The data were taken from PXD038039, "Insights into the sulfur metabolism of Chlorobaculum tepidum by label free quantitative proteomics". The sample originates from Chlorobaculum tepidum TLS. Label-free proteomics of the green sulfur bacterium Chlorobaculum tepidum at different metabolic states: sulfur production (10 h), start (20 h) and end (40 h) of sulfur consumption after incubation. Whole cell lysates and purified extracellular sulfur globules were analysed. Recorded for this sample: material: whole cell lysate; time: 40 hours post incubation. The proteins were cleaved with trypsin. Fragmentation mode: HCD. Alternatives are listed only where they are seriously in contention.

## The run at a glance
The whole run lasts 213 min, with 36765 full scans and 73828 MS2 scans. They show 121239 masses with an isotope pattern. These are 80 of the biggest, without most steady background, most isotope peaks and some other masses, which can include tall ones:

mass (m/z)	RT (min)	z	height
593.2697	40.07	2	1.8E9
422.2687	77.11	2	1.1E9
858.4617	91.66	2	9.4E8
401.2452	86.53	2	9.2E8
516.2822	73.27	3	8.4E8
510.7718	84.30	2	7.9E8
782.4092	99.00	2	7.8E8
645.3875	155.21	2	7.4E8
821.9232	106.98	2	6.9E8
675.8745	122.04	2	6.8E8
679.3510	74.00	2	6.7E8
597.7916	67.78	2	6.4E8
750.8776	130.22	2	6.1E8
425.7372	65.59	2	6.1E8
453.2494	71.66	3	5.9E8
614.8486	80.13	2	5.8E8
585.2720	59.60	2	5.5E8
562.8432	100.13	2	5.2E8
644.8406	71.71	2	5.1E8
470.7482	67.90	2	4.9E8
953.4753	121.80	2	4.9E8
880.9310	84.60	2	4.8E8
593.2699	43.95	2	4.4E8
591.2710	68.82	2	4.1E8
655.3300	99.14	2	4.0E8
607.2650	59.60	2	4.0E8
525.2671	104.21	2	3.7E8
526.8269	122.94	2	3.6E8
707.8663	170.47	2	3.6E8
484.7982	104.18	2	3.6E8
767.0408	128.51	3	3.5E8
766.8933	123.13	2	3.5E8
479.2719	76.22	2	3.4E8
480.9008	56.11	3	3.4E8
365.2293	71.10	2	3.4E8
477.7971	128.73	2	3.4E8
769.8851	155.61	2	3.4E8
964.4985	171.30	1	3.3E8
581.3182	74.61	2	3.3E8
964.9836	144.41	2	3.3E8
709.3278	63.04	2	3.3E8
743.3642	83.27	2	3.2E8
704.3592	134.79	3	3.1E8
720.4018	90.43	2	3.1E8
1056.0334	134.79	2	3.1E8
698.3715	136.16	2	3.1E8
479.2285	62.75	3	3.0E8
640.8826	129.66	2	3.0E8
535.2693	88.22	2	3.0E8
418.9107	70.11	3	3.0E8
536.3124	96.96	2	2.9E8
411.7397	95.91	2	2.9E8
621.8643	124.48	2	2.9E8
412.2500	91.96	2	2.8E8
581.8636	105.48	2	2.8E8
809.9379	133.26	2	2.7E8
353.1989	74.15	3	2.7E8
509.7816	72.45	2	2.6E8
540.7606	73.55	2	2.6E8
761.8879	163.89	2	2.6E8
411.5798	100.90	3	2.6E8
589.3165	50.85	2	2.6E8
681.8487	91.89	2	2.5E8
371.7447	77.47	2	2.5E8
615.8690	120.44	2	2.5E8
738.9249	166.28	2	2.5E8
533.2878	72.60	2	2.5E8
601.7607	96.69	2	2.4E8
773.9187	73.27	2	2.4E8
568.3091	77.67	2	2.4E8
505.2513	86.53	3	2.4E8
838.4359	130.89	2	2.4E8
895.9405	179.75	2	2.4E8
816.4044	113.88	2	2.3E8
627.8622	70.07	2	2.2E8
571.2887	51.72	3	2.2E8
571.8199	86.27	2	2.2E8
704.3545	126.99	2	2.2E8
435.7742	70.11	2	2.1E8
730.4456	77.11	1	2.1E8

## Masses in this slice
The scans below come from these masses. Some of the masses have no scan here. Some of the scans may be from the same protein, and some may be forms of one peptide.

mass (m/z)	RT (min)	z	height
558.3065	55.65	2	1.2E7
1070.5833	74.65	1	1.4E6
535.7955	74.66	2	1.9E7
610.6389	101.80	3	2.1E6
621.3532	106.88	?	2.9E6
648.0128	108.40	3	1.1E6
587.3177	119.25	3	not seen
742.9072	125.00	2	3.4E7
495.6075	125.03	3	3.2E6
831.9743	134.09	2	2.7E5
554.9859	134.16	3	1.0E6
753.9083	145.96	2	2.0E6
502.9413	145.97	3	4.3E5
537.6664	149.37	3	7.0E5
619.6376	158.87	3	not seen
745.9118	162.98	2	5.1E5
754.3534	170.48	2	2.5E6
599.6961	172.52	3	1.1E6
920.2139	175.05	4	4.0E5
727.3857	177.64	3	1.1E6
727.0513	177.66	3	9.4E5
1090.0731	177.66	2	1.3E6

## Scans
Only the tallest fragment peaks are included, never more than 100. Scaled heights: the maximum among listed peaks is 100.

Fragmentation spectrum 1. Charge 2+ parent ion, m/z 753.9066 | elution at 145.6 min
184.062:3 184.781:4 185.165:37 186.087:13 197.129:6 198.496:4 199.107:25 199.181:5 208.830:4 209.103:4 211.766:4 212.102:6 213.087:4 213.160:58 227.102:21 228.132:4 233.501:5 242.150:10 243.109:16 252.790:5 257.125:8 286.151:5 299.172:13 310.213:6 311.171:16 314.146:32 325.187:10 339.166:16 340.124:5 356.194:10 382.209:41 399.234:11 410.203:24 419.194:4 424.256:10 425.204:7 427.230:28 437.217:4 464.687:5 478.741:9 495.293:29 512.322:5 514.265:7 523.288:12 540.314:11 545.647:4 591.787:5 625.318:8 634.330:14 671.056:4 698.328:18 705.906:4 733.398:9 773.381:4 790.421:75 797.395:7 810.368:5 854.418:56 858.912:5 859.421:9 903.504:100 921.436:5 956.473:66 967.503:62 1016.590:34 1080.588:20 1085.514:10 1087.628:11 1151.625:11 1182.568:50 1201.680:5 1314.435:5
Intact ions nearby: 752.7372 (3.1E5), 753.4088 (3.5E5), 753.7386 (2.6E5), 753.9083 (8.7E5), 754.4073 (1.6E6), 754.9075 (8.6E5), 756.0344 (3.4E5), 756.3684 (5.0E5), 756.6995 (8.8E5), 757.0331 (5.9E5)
Top hit: LGANAILGVSM[Oxidation]AFAR
How sure: 99%
Peak labels: 242.150 = b3, 243.109 = internal GAN, 257.125 = internal ANA, 299.172 = internal NAI, 314.146 = internal GANA, 339.166 = b4-NH3, 356.194 = b4, 399.234 = a5, 410.203 = b5-NH3, 427.230 = b5, 512.322 = a6, 523.288 = b6-NH3, 540.314 = b6, 634.330 = y6-CH4SO, 698.328 = y6, 733.398 = y7-CH4SO, 790.421 = y8-CH4SO, 797.395 = y7, 854.418 = y8, 903.504 = y9-CH4SO, 967.503 = y9, 1016.590 = y10-CH4SO, 1080.588 = y10, 1087.628 = y11-CH4SO, 1151.625 = y11
Likely co-fragmented peptide: VLIPEPSFSLYDK (2+), giving 213.160 = b2, 425.204 = y3, 625.318 = y5, 859.421 = y7, 956.473 = y8, 1085.514 = y9, 1182.568 = y10

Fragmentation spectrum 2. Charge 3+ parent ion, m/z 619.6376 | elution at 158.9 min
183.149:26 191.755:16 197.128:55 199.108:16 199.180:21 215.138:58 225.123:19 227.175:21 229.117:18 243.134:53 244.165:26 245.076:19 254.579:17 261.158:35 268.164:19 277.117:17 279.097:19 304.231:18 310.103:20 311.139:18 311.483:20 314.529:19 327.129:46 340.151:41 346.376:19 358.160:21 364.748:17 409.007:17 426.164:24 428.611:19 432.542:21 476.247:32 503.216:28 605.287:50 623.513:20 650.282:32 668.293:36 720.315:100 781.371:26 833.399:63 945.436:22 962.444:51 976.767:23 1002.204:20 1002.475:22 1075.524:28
Top hit: ELDYFLIELDETNNK picked at isotope +1
How sure: 99%
Peak labels: 199.180 = internal LI-CO, 215.138 = a2, 225.123 = b2-H2O, 227.175 = internal LI, 229.117 = internal LD, 243.134 = b2, 245.076 = internal DE, 261.158 = y2, 279.097 = internal DY, 311.139 = internal YF, 340.151 = b3-H2O, 358.160 = b3, 426.164 = internal DYF, 476.247 = y4, 503.216 = b4-H2O, 605.287 = y5, 650.282 = b5-H2O, 668.293 = b5, 720.315 = y6, 781.371 = b6, 833.399 = y7, 962.444 = y8, 1075.524 = y9

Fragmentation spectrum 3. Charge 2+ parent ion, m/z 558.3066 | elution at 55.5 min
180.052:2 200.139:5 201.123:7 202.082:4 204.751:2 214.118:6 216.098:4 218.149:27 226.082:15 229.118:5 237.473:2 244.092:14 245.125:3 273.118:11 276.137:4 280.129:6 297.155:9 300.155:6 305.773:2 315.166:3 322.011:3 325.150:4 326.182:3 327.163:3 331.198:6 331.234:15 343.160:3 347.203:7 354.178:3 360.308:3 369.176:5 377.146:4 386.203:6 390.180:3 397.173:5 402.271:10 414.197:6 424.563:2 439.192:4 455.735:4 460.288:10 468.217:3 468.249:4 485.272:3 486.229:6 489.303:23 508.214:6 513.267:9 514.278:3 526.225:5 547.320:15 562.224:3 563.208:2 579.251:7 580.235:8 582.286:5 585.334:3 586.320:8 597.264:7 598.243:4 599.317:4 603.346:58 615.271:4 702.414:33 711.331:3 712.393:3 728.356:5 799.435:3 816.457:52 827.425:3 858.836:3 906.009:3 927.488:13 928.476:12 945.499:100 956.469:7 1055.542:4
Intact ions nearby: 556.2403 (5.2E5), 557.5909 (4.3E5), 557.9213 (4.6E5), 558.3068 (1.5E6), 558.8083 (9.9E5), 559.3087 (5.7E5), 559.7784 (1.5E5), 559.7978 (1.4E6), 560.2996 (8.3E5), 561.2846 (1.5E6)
Top hit: AVENVNSAIAK
How sure: 99%
Peak labels: 200.139 = y2-H2O, 201.123 = y2-NH3, 202.082 = internal NS, 214.118 = internal NV, 216.098 = internal EN-CO, 218.149 = y2, 226.082 = internal EN-H2O, 229.118 = internal VE, 244.092 = internal EN, 273.118 = internal NSA, 300.155 = b3, 325.150 = internal VEN-H2O, 331.234 = y3, 343.160 = internal VEN, 386.203 = a4, 397.173 = b4-NH3, 402.271 = y4, 414.197 = b4, 485.272 = a5, 489.303 = y5, 513.267 = b5, 514.278 = y10-NH3^2, 585.334 = y6-H2O, 586.320 = y6-NH3, 603.346 = y6, 702.414 = y7, 799.435 = y8-NH3, 816.457 = y8, 927.488 = y9-H2O, 928.476 = y9-NH3, 945.499 = y9
Likely co-fragmented peptide: M[Oxidation]KNPDEDNYSITAR (3+), giving 276.137 = b2, 347.203 = y3, 390.180 = b3, 460.288 = y4, 547.320 = y5

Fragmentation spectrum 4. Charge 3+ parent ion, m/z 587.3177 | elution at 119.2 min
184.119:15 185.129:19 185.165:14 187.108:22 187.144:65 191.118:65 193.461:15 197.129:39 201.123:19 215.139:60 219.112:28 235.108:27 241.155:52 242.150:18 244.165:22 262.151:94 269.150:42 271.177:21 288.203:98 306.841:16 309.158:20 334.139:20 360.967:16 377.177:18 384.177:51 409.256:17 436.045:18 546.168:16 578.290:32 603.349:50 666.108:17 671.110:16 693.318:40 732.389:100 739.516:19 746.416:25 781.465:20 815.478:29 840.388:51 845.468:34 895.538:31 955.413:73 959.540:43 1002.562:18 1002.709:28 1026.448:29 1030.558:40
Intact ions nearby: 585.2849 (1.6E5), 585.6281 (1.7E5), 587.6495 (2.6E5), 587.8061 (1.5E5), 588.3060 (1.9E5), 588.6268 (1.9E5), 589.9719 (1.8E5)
Top hit: M[Oxidation]KIQNVNAIEILDSR
How sure: 90%
Peak labels: 262.151 = y2, 377.177 = y3, 603.349 = y5, 732.389 = y6, 845.468 = y7, 1030.558 = y9

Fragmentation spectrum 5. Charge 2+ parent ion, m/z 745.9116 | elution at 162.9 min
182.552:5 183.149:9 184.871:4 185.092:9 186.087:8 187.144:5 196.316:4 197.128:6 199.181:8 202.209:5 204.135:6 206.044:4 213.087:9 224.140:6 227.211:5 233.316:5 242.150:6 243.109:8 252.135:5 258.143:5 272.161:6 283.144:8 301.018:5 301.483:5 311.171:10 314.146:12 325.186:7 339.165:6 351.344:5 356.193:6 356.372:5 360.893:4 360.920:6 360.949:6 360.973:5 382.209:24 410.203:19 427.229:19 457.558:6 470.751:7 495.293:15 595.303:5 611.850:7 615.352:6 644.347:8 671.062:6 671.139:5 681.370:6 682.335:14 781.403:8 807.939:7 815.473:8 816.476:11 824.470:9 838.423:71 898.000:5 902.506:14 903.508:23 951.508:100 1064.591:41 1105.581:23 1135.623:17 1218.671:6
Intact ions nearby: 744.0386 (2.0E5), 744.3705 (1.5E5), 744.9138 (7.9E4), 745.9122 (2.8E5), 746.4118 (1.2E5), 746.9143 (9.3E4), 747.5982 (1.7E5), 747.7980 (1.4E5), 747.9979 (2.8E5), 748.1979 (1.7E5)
Compared with scan 1, the neutral mass is about 15.99 Da lighter. The peaks in common include scan 1's b3, b4 and b5. Shifted by that mass: scan 1's y6 to 682.335, y7 to 781.403, y8 to 838.423, y9 to 951.508, y10 to 1064.591.
Top hit: LGANAILGVSMAFAR
How sure: 99%
Peak labels: 186.087 = internal AN, 224.140 = b3-H2O, 242.150 = b3, 243.109 = internal GAN, 314.146 = internal GANA, 339.165 = b4-NH3, 356.193 = b4, 410.203 = b5-NH3, 427.229 = b5, 595.303 = y5, 682.335 = y6, 781.403 = y7, 838.423 = y8, 951.508 = y9, 1064.591 = y10, 1135.623 = y11

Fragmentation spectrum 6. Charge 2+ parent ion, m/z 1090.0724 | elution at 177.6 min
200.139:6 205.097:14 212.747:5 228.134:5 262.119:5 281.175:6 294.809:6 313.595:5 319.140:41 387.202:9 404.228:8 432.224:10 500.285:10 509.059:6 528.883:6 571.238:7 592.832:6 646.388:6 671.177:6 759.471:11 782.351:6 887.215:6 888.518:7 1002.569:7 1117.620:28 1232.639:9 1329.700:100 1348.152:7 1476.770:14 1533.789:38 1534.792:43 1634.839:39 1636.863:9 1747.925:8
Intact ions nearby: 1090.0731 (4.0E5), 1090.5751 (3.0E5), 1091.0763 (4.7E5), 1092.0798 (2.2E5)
Top hit: GFNLLTGFPDTQEISTAVLR
How sure: 99%
Peak labels: 200.139 = internal NL-CO, 205.097 = b2, 228.134 = internal NL, 262.119 = internal FN, 319.140 = b3, 404.228 = a4, 432.224 = b4, 571.238 = internal PDTQE, 646.388 = y6, 759.471 = y7, 888.518 = y8, 1117.620 = y10, 1232.639 = y11, 1329.700 = y12, 1476.770 = y13, 1533.789 = y14, 1534.792 = y14 13C, 1634.839 = y15, 1747.925 = y16

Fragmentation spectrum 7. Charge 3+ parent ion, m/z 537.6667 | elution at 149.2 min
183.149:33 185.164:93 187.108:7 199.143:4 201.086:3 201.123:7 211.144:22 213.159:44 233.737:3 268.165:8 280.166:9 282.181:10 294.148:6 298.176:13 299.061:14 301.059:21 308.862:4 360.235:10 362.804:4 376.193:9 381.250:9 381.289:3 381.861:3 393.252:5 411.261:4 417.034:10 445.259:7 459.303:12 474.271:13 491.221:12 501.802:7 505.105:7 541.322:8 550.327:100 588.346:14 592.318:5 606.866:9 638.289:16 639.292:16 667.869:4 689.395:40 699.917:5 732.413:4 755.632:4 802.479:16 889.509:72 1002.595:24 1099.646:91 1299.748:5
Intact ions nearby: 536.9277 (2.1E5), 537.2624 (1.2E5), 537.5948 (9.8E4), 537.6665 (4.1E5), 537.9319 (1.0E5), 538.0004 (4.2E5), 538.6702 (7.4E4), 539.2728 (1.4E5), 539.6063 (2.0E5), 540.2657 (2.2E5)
Top hit: LVVSIPLSITEVGKR
How sure: 99%
Peak labels: 183.149 = internal IP-CO, 185.164 = a2, 187.108 = internal VS, 199.143 = internal VV, 201.123 = internal SI, 211.144 = internal IP, 213.159 = b2, 280.166 = internal SIP-H2O, 298.176 = internal SIP, 360.235 = y3, 381.250 = b4-H2O, 411.261 = internal SIPL, 445.259 = y8^2, 459.303 = y4, 501.802 = y9^2, 541.322 = y10-H2O^2, 550.327 = y10^2, 588.346 = y5, 606.866 = y11^2, 689.395 = y6, 699.917 = y13^2, 802.479 = y7, 889.509 = y8, 1002.595 = y9, 1099.646 = y10, 1299.748 = y12

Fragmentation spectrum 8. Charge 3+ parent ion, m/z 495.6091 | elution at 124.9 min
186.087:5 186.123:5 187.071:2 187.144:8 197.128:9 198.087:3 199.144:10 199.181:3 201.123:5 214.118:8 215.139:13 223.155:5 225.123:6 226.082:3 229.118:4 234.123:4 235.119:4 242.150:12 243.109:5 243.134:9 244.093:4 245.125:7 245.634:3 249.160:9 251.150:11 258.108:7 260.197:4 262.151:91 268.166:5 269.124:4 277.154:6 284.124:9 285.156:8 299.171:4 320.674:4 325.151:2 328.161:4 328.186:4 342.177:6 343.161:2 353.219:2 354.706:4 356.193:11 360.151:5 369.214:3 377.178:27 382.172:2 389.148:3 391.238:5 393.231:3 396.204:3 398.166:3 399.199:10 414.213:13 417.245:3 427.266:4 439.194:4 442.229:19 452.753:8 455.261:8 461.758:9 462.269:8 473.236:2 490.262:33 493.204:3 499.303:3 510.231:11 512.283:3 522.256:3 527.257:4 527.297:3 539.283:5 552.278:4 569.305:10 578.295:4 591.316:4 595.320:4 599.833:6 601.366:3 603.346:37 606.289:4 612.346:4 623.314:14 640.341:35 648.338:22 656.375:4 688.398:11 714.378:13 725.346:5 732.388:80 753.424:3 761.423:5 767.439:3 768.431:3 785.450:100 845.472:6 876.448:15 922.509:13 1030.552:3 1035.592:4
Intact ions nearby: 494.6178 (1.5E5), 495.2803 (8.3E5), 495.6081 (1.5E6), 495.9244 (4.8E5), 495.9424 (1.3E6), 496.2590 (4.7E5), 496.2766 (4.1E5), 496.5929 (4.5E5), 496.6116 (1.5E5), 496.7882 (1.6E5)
Against scan 4, the neutral mass is about 275.13 Da lighter. The peaks in common include that scan's y2, y3, y5, y6, y7 and y9.
Top hit: IQNVNAIEILDSR
How sure: 99%
Peak labels: 186.087 = internal NA, 186.123 = internal NV-CO, 201.123 = internal LD-CO, 214.118 = internal NV, 215.139 = internal IE-CO, 225.123 = b2-NH3, 229.118 = internal LD, 242.150 = b2, 243.109 = internal QN, 243.134 = internal IE, 245.125 = y2-NH3, 245.634 = y4^2, 262.151 = y2, 285.156 = internal VNA, 299.171 = internal NAI, 328.161 = internal NVN, 342.177 = internal QNV, 356.193 = b3, 360.151 = y3-NH3, 377.178 = y3, 399.199 = internal NVNA, 427.266 = a4, 455.261 = b4, 473.236 = y4-NH3, 490.262 = y4, 552.278 = b5-NH3, 569.305 = b5, 603.346 = y5, 612.346 = a6, 623.314 = b6-NH3, 640.341 = b6, 714.378 = y6-H2O, 732.388 = y6, 753.424 = b7, 845.472 = y7, 1030.552 = y9
Likely co-fragmented peptide: ATLYLHPSALIER (3+), giving 417.245 = y3, 601.366 = y5, 688.398 = y6, 785.450 = y7, 922.509 = y8, 1035.592 = y9

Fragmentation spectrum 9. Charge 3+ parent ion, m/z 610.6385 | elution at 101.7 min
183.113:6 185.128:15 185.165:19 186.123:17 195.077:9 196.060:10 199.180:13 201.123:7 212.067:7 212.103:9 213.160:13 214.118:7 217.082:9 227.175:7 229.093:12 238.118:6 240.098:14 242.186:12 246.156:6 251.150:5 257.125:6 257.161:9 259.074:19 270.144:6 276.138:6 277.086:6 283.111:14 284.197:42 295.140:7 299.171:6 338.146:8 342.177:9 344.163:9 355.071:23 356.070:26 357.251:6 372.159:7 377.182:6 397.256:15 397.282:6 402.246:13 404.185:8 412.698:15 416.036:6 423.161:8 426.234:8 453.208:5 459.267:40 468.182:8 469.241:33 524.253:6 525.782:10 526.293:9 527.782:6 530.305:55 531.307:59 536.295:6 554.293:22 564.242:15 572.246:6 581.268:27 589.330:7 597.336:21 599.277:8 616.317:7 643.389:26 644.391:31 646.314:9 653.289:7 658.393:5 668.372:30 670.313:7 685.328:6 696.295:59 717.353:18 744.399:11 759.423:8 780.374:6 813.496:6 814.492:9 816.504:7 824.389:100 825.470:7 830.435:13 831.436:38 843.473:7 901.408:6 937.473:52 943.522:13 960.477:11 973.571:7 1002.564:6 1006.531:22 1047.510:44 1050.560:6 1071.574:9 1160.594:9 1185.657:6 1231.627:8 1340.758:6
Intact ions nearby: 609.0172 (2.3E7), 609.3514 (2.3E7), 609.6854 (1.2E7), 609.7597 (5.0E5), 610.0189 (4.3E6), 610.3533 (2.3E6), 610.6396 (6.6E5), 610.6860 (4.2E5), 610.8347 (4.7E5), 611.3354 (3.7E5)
Top hit: EQNNLAISEYAAEHIK
How sure: 99%
Peak labels: 240.098 = b2-H2O, 242.186 = y2-H2O, 299.171 = y5^2, 397.256 = y3, 468.182 = b4-H2O, 524.253 = y9^2, 526.293 = y4, 581.268 = b5-H2O, 597.336 = y5, 599.277 = b5, 616.317 = y11^2, 653.289 = b6-NH3, 668.372 = y6, 670.313 = b6, 831.436 = y7, 960.477 = y8, 1047.510 = y9, 1160.594 = y10, 1231.627 = y11

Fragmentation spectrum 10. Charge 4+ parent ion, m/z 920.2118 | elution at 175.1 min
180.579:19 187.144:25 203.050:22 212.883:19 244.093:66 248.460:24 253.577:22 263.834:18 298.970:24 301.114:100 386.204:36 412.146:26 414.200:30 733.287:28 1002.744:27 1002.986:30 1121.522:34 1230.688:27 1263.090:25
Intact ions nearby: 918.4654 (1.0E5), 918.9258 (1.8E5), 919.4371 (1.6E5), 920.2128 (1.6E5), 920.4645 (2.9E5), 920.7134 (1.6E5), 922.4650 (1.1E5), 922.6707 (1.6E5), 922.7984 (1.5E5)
Top hit: DQGIVVNEPTIVAVESESGQLLAFGHEALNM[Oxidation]HQK picked at isotope +1
How sure: 55%
Peak labels: 244.093 = b2, 301.114 = b3, 386.204 = a4, 414.200 = b4, 1121.522 = y20^2

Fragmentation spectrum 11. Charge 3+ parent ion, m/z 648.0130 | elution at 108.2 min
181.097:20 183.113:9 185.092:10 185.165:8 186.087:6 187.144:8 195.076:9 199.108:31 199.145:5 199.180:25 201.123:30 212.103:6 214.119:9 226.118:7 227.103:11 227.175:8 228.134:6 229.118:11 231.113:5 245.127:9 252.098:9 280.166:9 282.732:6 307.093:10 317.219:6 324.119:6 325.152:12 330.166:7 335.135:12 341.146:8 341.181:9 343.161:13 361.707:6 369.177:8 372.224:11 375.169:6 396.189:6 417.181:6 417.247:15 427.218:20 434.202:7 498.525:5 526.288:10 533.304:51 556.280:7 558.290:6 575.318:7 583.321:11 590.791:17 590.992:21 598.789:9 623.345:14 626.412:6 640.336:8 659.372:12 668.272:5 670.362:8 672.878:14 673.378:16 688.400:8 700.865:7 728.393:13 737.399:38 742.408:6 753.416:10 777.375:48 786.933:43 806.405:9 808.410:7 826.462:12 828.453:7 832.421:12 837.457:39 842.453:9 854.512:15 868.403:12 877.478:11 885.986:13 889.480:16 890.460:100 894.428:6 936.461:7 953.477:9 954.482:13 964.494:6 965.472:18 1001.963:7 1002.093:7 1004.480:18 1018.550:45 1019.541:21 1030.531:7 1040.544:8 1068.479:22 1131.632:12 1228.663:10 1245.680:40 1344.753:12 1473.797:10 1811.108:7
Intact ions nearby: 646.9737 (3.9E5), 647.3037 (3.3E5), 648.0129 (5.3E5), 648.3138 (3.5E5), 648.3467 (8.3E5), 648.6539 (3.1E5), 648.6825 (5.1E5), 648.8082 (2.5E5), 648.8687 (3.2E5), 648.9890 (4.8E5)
Top hit: GNPTVEVNLKLEDGTISR
How sure: 99%
Peak labels: 181.097 = internal PT-H2O, 183.113 = internal TV-H2O, 199.108 = internal PT, 201.123 = internal TV, 212.103 = internal NP, 214.119 = internal VN, 228.134 = internal NL, 229.118 = internal VE, 245.127 = y2-NH3, 252.098 = b3-NH3, 325.152 = internal EVN-H2O, 330.166 = internal TVE, 343.161 = internal EVN, 427.218 = internal PTVE, 526.288 = internal PTVEV, 533.304 = y5, 590.992 = y16^3, 623.345 = y11^2, 672.878 = y12^2, 673.378 = y12^2 13C, 728.393 = y13-H2O^2, 737.399 = y13^2, 777.375 = y7, 786.933 = y14^2, 828.453 = y15-H2O^2, 832.421 = b16-NH3^2, 837.457 = y15^2, 877.478 = y16-NH3^2, 885.986 = y16^2, 890.460 = y8, 1018.550 = y9, 1131.632 = y10, 1228.663 = y11-NH3, 1245.680 = y11, 1344.753 = y12, 1473.797 = y13

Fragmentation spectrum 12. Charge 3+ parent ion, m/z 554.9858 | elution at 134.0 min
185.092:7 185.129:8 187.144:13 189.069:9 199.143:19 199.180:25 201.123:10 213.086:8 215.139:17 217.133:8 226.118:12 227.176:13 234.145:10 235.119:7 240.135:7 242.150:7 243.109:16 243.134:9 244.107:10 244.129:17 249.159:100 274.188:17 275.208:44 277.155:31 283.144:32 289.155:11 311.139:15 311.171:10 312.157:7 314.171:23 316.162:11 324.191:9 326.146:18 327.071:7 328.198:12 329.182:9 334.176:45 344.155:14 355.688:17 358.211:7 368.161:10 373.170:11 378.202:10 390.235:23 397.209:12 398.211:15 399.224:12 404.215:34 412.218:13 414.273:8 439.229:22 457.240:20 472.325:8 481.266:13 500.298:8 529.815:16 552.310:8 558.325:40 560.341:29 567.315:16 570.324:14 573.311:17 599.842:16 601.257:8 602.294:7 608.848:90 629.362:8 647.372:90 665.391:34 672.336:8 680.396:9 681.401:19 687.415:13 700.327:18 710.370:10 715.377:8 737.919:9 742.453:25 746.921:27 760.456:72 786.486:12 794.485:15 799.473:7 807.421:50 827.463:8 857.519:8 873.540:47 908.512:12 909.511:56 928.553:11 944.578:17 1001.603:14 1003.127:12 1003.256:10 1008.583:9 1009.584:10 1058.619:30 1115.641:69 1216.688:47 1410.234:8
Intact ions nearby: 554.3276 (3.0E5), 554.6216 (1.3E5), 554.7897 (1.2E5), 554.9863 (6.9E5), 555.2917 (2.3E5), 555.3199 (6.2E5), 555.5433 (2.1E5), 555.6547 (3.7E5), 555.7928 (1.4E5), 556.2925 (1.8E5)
Top hit: GIYLTGGGALLSGIDKK
How sure: 99%
Peak labels: 185.129 = internal AL, 187.144 = internal LT-CO, 199.180 = internal LL-CO, 201.123 = internal LS, 215.139 = internal LT, 227.176 = internal LL, 242.150 = internal GAL, 243.109 = internal GGGA, 244.129 = internal DK, 249.159 = internal IY-CO, 275.208 = y2, 277.155 = internal IY, 316.162 = b3-H2O, 324.191 = y6^2, 329.182 = internal LTGG, 334.176 = b3, 373.170 = internal SGID, 378.202 = internal YLT, 390.235 = y3, 529.815 = y11^2, 558.325 = y12^2, 560.341 = y5, 599.842 = y13-H2O^2, 608.848 = y13^2, 629.362 = y6-H2O, 647.372 = y6, 665.391 = y14^2, 737.919 = y15-H2O^2, 742.453 = y7-H2O, 746.921 = y15^2, 760.456 = y7, 873.540 = y8, 944.578 = y9, 1001.603 = y10, 1058.619 = y11, 1115.641 = y12, 1216.688 = y13
Likely co-fragmented peptide: VVDLLGIYSK (2+), giving 199.143 = b2, 234.145 = y2, 314.171 = b3, 397.209 = y3, 567.315 = y5, 680.396 = y6, 908.512 = y8

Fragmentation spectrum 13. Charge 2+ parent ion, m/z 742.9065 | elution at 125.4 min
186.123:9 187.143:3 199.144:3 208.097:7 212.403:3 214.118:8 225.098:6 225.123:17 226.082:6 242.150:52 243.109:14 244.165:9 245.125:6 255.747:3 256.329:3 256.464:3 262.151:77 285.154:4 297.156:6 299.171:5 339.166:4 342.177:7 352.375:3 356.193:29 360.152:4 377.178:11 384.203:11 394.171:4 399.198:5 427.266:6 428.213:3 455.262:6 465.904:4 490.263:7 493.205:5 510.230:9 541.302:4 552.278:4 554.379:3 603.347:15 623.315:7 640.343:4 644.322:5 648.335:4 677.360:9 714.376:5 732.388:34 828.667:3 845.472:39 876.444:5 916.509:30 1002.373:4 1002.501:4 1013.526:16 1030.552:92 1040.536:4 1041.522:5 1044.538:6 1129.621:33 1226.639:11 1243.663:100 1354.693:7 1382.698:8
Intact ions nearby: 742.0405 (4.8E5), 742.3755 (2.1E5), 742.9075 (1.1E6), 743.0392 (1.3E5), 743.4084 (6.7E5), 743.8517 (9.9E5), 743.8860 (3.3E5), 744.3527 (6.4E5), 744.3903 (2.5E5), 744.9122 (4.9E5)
The same neutral mass as scan 8, in a different charge state. Shared peaks include scan 8's b6, y2, y3, y4, y5, y6, y7 and y9.
Top hit: IQNVNAIEILDSR
How sure: 99%
Peak labels: 186.123 = internal NV-CO, 214.118 = internal NV, 225.123 = b2-NH3, 242.150 = b2, 243.109 = internal QN, 245.125 = y2-NH3, 262.151 = y2, 285.154 = internal VNA, 299.171 = internal NAI, 339.166 = b3-NH3, 342.177 = internal QNV, 356.193 = b3, 360.152 = y3-NH3, 377.178 = y3, 399.198 = internal NVNA, 427.266 = a4, 428.213 = internal NAIE, 455.262 = b4, 490.263 = y4, 552.278 = b5-NH3, 603.347 = y5, 623.315 = b6-NH3, 640.343 = b6, 677.360 = y12-H2O^2, 714.376 = y6-H2O, 732.388 = y6, 845.472 = y7, 916.509 = y8, 1013.526 = y9-NH3, 1030.552 = y9, 1129.621 = y10, 1226.639 = y11-NH3, 1243.663 = y11, 1354.693 = y12-NH3

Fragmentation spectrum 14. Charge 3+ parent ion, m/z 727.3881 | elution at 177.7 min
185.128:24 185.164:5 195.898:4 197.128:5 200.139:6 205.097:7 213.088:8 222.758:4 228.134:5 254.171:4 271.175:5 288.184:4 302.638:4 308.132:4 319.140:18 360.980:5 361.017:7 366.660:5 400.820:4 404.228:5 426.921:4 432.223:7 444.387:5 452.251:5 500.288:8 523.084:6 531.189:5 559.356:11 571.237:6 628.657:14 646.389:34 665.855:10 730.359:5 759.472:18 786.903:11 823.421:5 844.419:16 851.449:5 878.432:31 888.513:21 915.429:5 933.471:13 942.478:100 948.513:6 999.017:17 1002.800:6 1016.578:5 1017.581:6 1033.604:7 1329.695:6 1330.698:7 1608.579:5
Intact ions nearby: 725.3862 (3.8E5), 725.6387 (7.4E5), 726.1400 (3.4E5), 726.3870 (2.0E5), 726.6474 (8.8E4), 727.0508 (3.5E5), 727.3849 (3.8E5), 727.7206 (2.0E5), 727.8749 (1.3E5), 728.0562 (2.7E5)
Top hit: GFNLLTGFPDTQEISTAVLR picked at isotope +1
How sure: 90%
Peak labels: 205.097 = b2, 271.175 = y2-NH3, 319.140 = b3, 404.228 = a4, 432.223 = b4, 559.356 = y5, 571.237 = internal PDTQE, 646.389 = y6, 759.472 = y7, 888.513 = y8, 1016.578 = y9, 1017.581 = y9 13C, 1329.695 = y12, 1330.698 = y12 13C

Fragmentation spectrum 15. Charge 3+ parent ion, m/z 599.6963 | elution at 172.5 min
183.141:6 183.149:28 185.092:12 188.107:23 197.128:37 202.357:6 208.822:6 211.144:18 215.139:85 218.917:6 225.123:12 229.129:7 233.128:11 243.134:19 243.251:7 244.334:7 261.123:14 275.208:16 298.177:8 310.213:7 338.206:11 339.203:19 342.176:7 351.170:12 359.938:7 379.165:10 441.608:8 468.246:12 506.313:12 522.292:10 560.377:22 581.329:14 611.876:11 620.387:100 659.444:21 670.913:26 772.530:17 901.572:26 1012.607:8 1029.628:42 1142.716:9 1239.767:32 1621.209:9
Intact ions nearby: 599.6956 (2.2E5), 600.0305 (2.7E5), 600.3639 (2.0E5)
Top hit: EIITTPLQEIVTAIKK
How sure: 99%
Peak labels: 183.149 = internal PL-CO, 211.144 = internal PL, 215.139 = a2, 225.123 = b2-H2O, 243.134 = b2, 275.208 = y2, 338.206 = b3-H2O, 339.203 = internal PLQ, 468.246 = internal PLQE, 506.313 = y9-H2O^2, 560.377 = y5, 581.329 = internal PLQEI, 611.876 = y11-NH3^2, 620.387 = y11^2, 659.444 = y6, 670.913 = y12^2, 772.530 = y7, 901.572 = y8, 1012.607 = y9-NH3, 1029.628 = y9, 1142.716 = y10, 1239.767 = y11

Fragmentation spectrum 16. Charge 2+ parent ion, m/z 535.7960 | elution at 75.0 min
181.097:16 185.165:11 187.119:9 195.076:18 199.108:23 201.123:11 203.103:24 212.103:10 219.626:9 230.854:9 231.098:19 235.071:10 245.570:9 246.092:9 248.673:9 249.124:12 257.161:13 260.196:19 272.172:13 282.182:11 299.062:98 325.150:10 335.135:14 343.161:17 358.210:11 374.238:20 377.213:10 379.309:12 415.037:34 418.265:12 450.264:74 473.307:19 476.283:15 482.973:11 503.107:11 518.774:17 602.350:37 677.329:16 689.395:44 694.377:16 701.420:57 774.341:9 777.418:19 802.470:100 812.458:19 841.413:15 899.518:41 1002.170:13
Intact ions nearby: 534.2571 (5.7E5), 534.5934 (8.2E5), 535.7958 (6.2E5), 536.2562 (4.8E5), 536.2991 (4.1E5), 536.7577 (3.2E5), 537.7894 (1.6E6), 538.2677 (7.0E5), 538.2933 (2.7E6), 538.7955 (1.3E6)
Compared with scan 11, this peptide measures about 871.44 Da lighter. Shifted by that mass, divided by the ion's charge: scan 11's y10 to 260.196 (y2 here), y11 to 374.238 (y3 here), y12 to 473.307 (y4 here), y13 to 602.350 (y5 here), y16^2 to 450.264 (y8^2 here).
Top hit: GNPTVEVNLK
How sure: 99%
Peak labels: 260.196 = y2, 325.150 = internal EVN-H2O, 343.161 = internal EVN, 374.238 = y3, 450.264 = y8^2, 473.307 = y4, 602.350 = y5, 701.420 = y6, 802.470 = y7, 899.518 = y8

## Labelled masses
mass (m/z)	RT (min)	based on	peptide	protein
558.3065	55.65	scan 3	AVENVNSAIAK	eno1
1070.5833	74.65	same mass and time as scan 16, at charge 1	GNPTVEVNLK	eno1
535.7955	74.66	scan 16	GNPTVEVNLK	eno1
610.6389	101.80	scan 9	EQNNLAISEYAAEHIK	mreB-2
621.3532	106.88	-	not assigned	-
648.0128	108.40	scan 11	GNPTVEVNLKLEDGTISR	eno1
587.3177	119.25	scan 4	M[Oxidation]KIQNVNAIEILDSR	eno1
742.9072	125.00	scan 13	IQNVNAIEILDSR	eno1
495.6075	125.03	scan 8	IQNVNAIEILDSR	eno1
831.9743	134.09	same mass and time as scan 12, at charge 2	GIYLTGGGALLSGIDKK	mreB-2
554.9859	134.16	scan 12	GIYLTGGGALLSGIDKK	mreB-2
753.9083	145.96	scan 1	LGANAILGVSM[Oxidation]AFAR	eno1
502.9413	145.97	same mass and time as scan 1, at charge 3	LGANAILGVSM[Oxidation]AFAR	eno1
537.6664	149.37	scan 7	LVVSIPLSITEVGKR	mreB-2
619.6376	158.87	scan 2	ELDYFLIELDETNNK picked at isotope +1	eno1
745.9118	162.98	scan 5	LGANAILGVSMAFAR	eno1
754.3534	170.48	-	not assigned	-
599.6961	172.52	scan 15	EIITTPLQEIVTAIKK	mreB-2
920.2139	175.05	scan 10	DQGIVVNEPTIVAVESESGQLLAFGHEALNM[Oxidation]HQK picked at isotope +1 (uncertain)	mreB-2, if the peptide is right
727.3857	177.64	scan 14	GFNLLTGFPDTQEISTAVLR picked at isotope +1	mreB-2
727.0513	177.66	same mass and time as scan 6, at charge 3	GFNLLTGFPDTQEISTAVLR	mreB-2
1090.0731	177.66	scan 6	GFNLLTGFPDTQEISTAVLR	mreB-2

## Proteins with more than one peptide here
- Scans 1, 2, 3, 4, 5, 8, 11, 13 and 16: 7 peptides of Enolase 1 (eno1, Q8KB35). These scans cover residues 1-33, 66-76, 88-102 and 105-119 of its 427 residues.
- Scans 6, 7, 9, 12, 14 and 15: 5 peptides of Cell shape-determining protein MreB (mreB-2, Q8KCF2). These scans cover residues 107-121, 201-216, 235-270 and 289-305 of its 351 residues. Scan 10 may belong here too.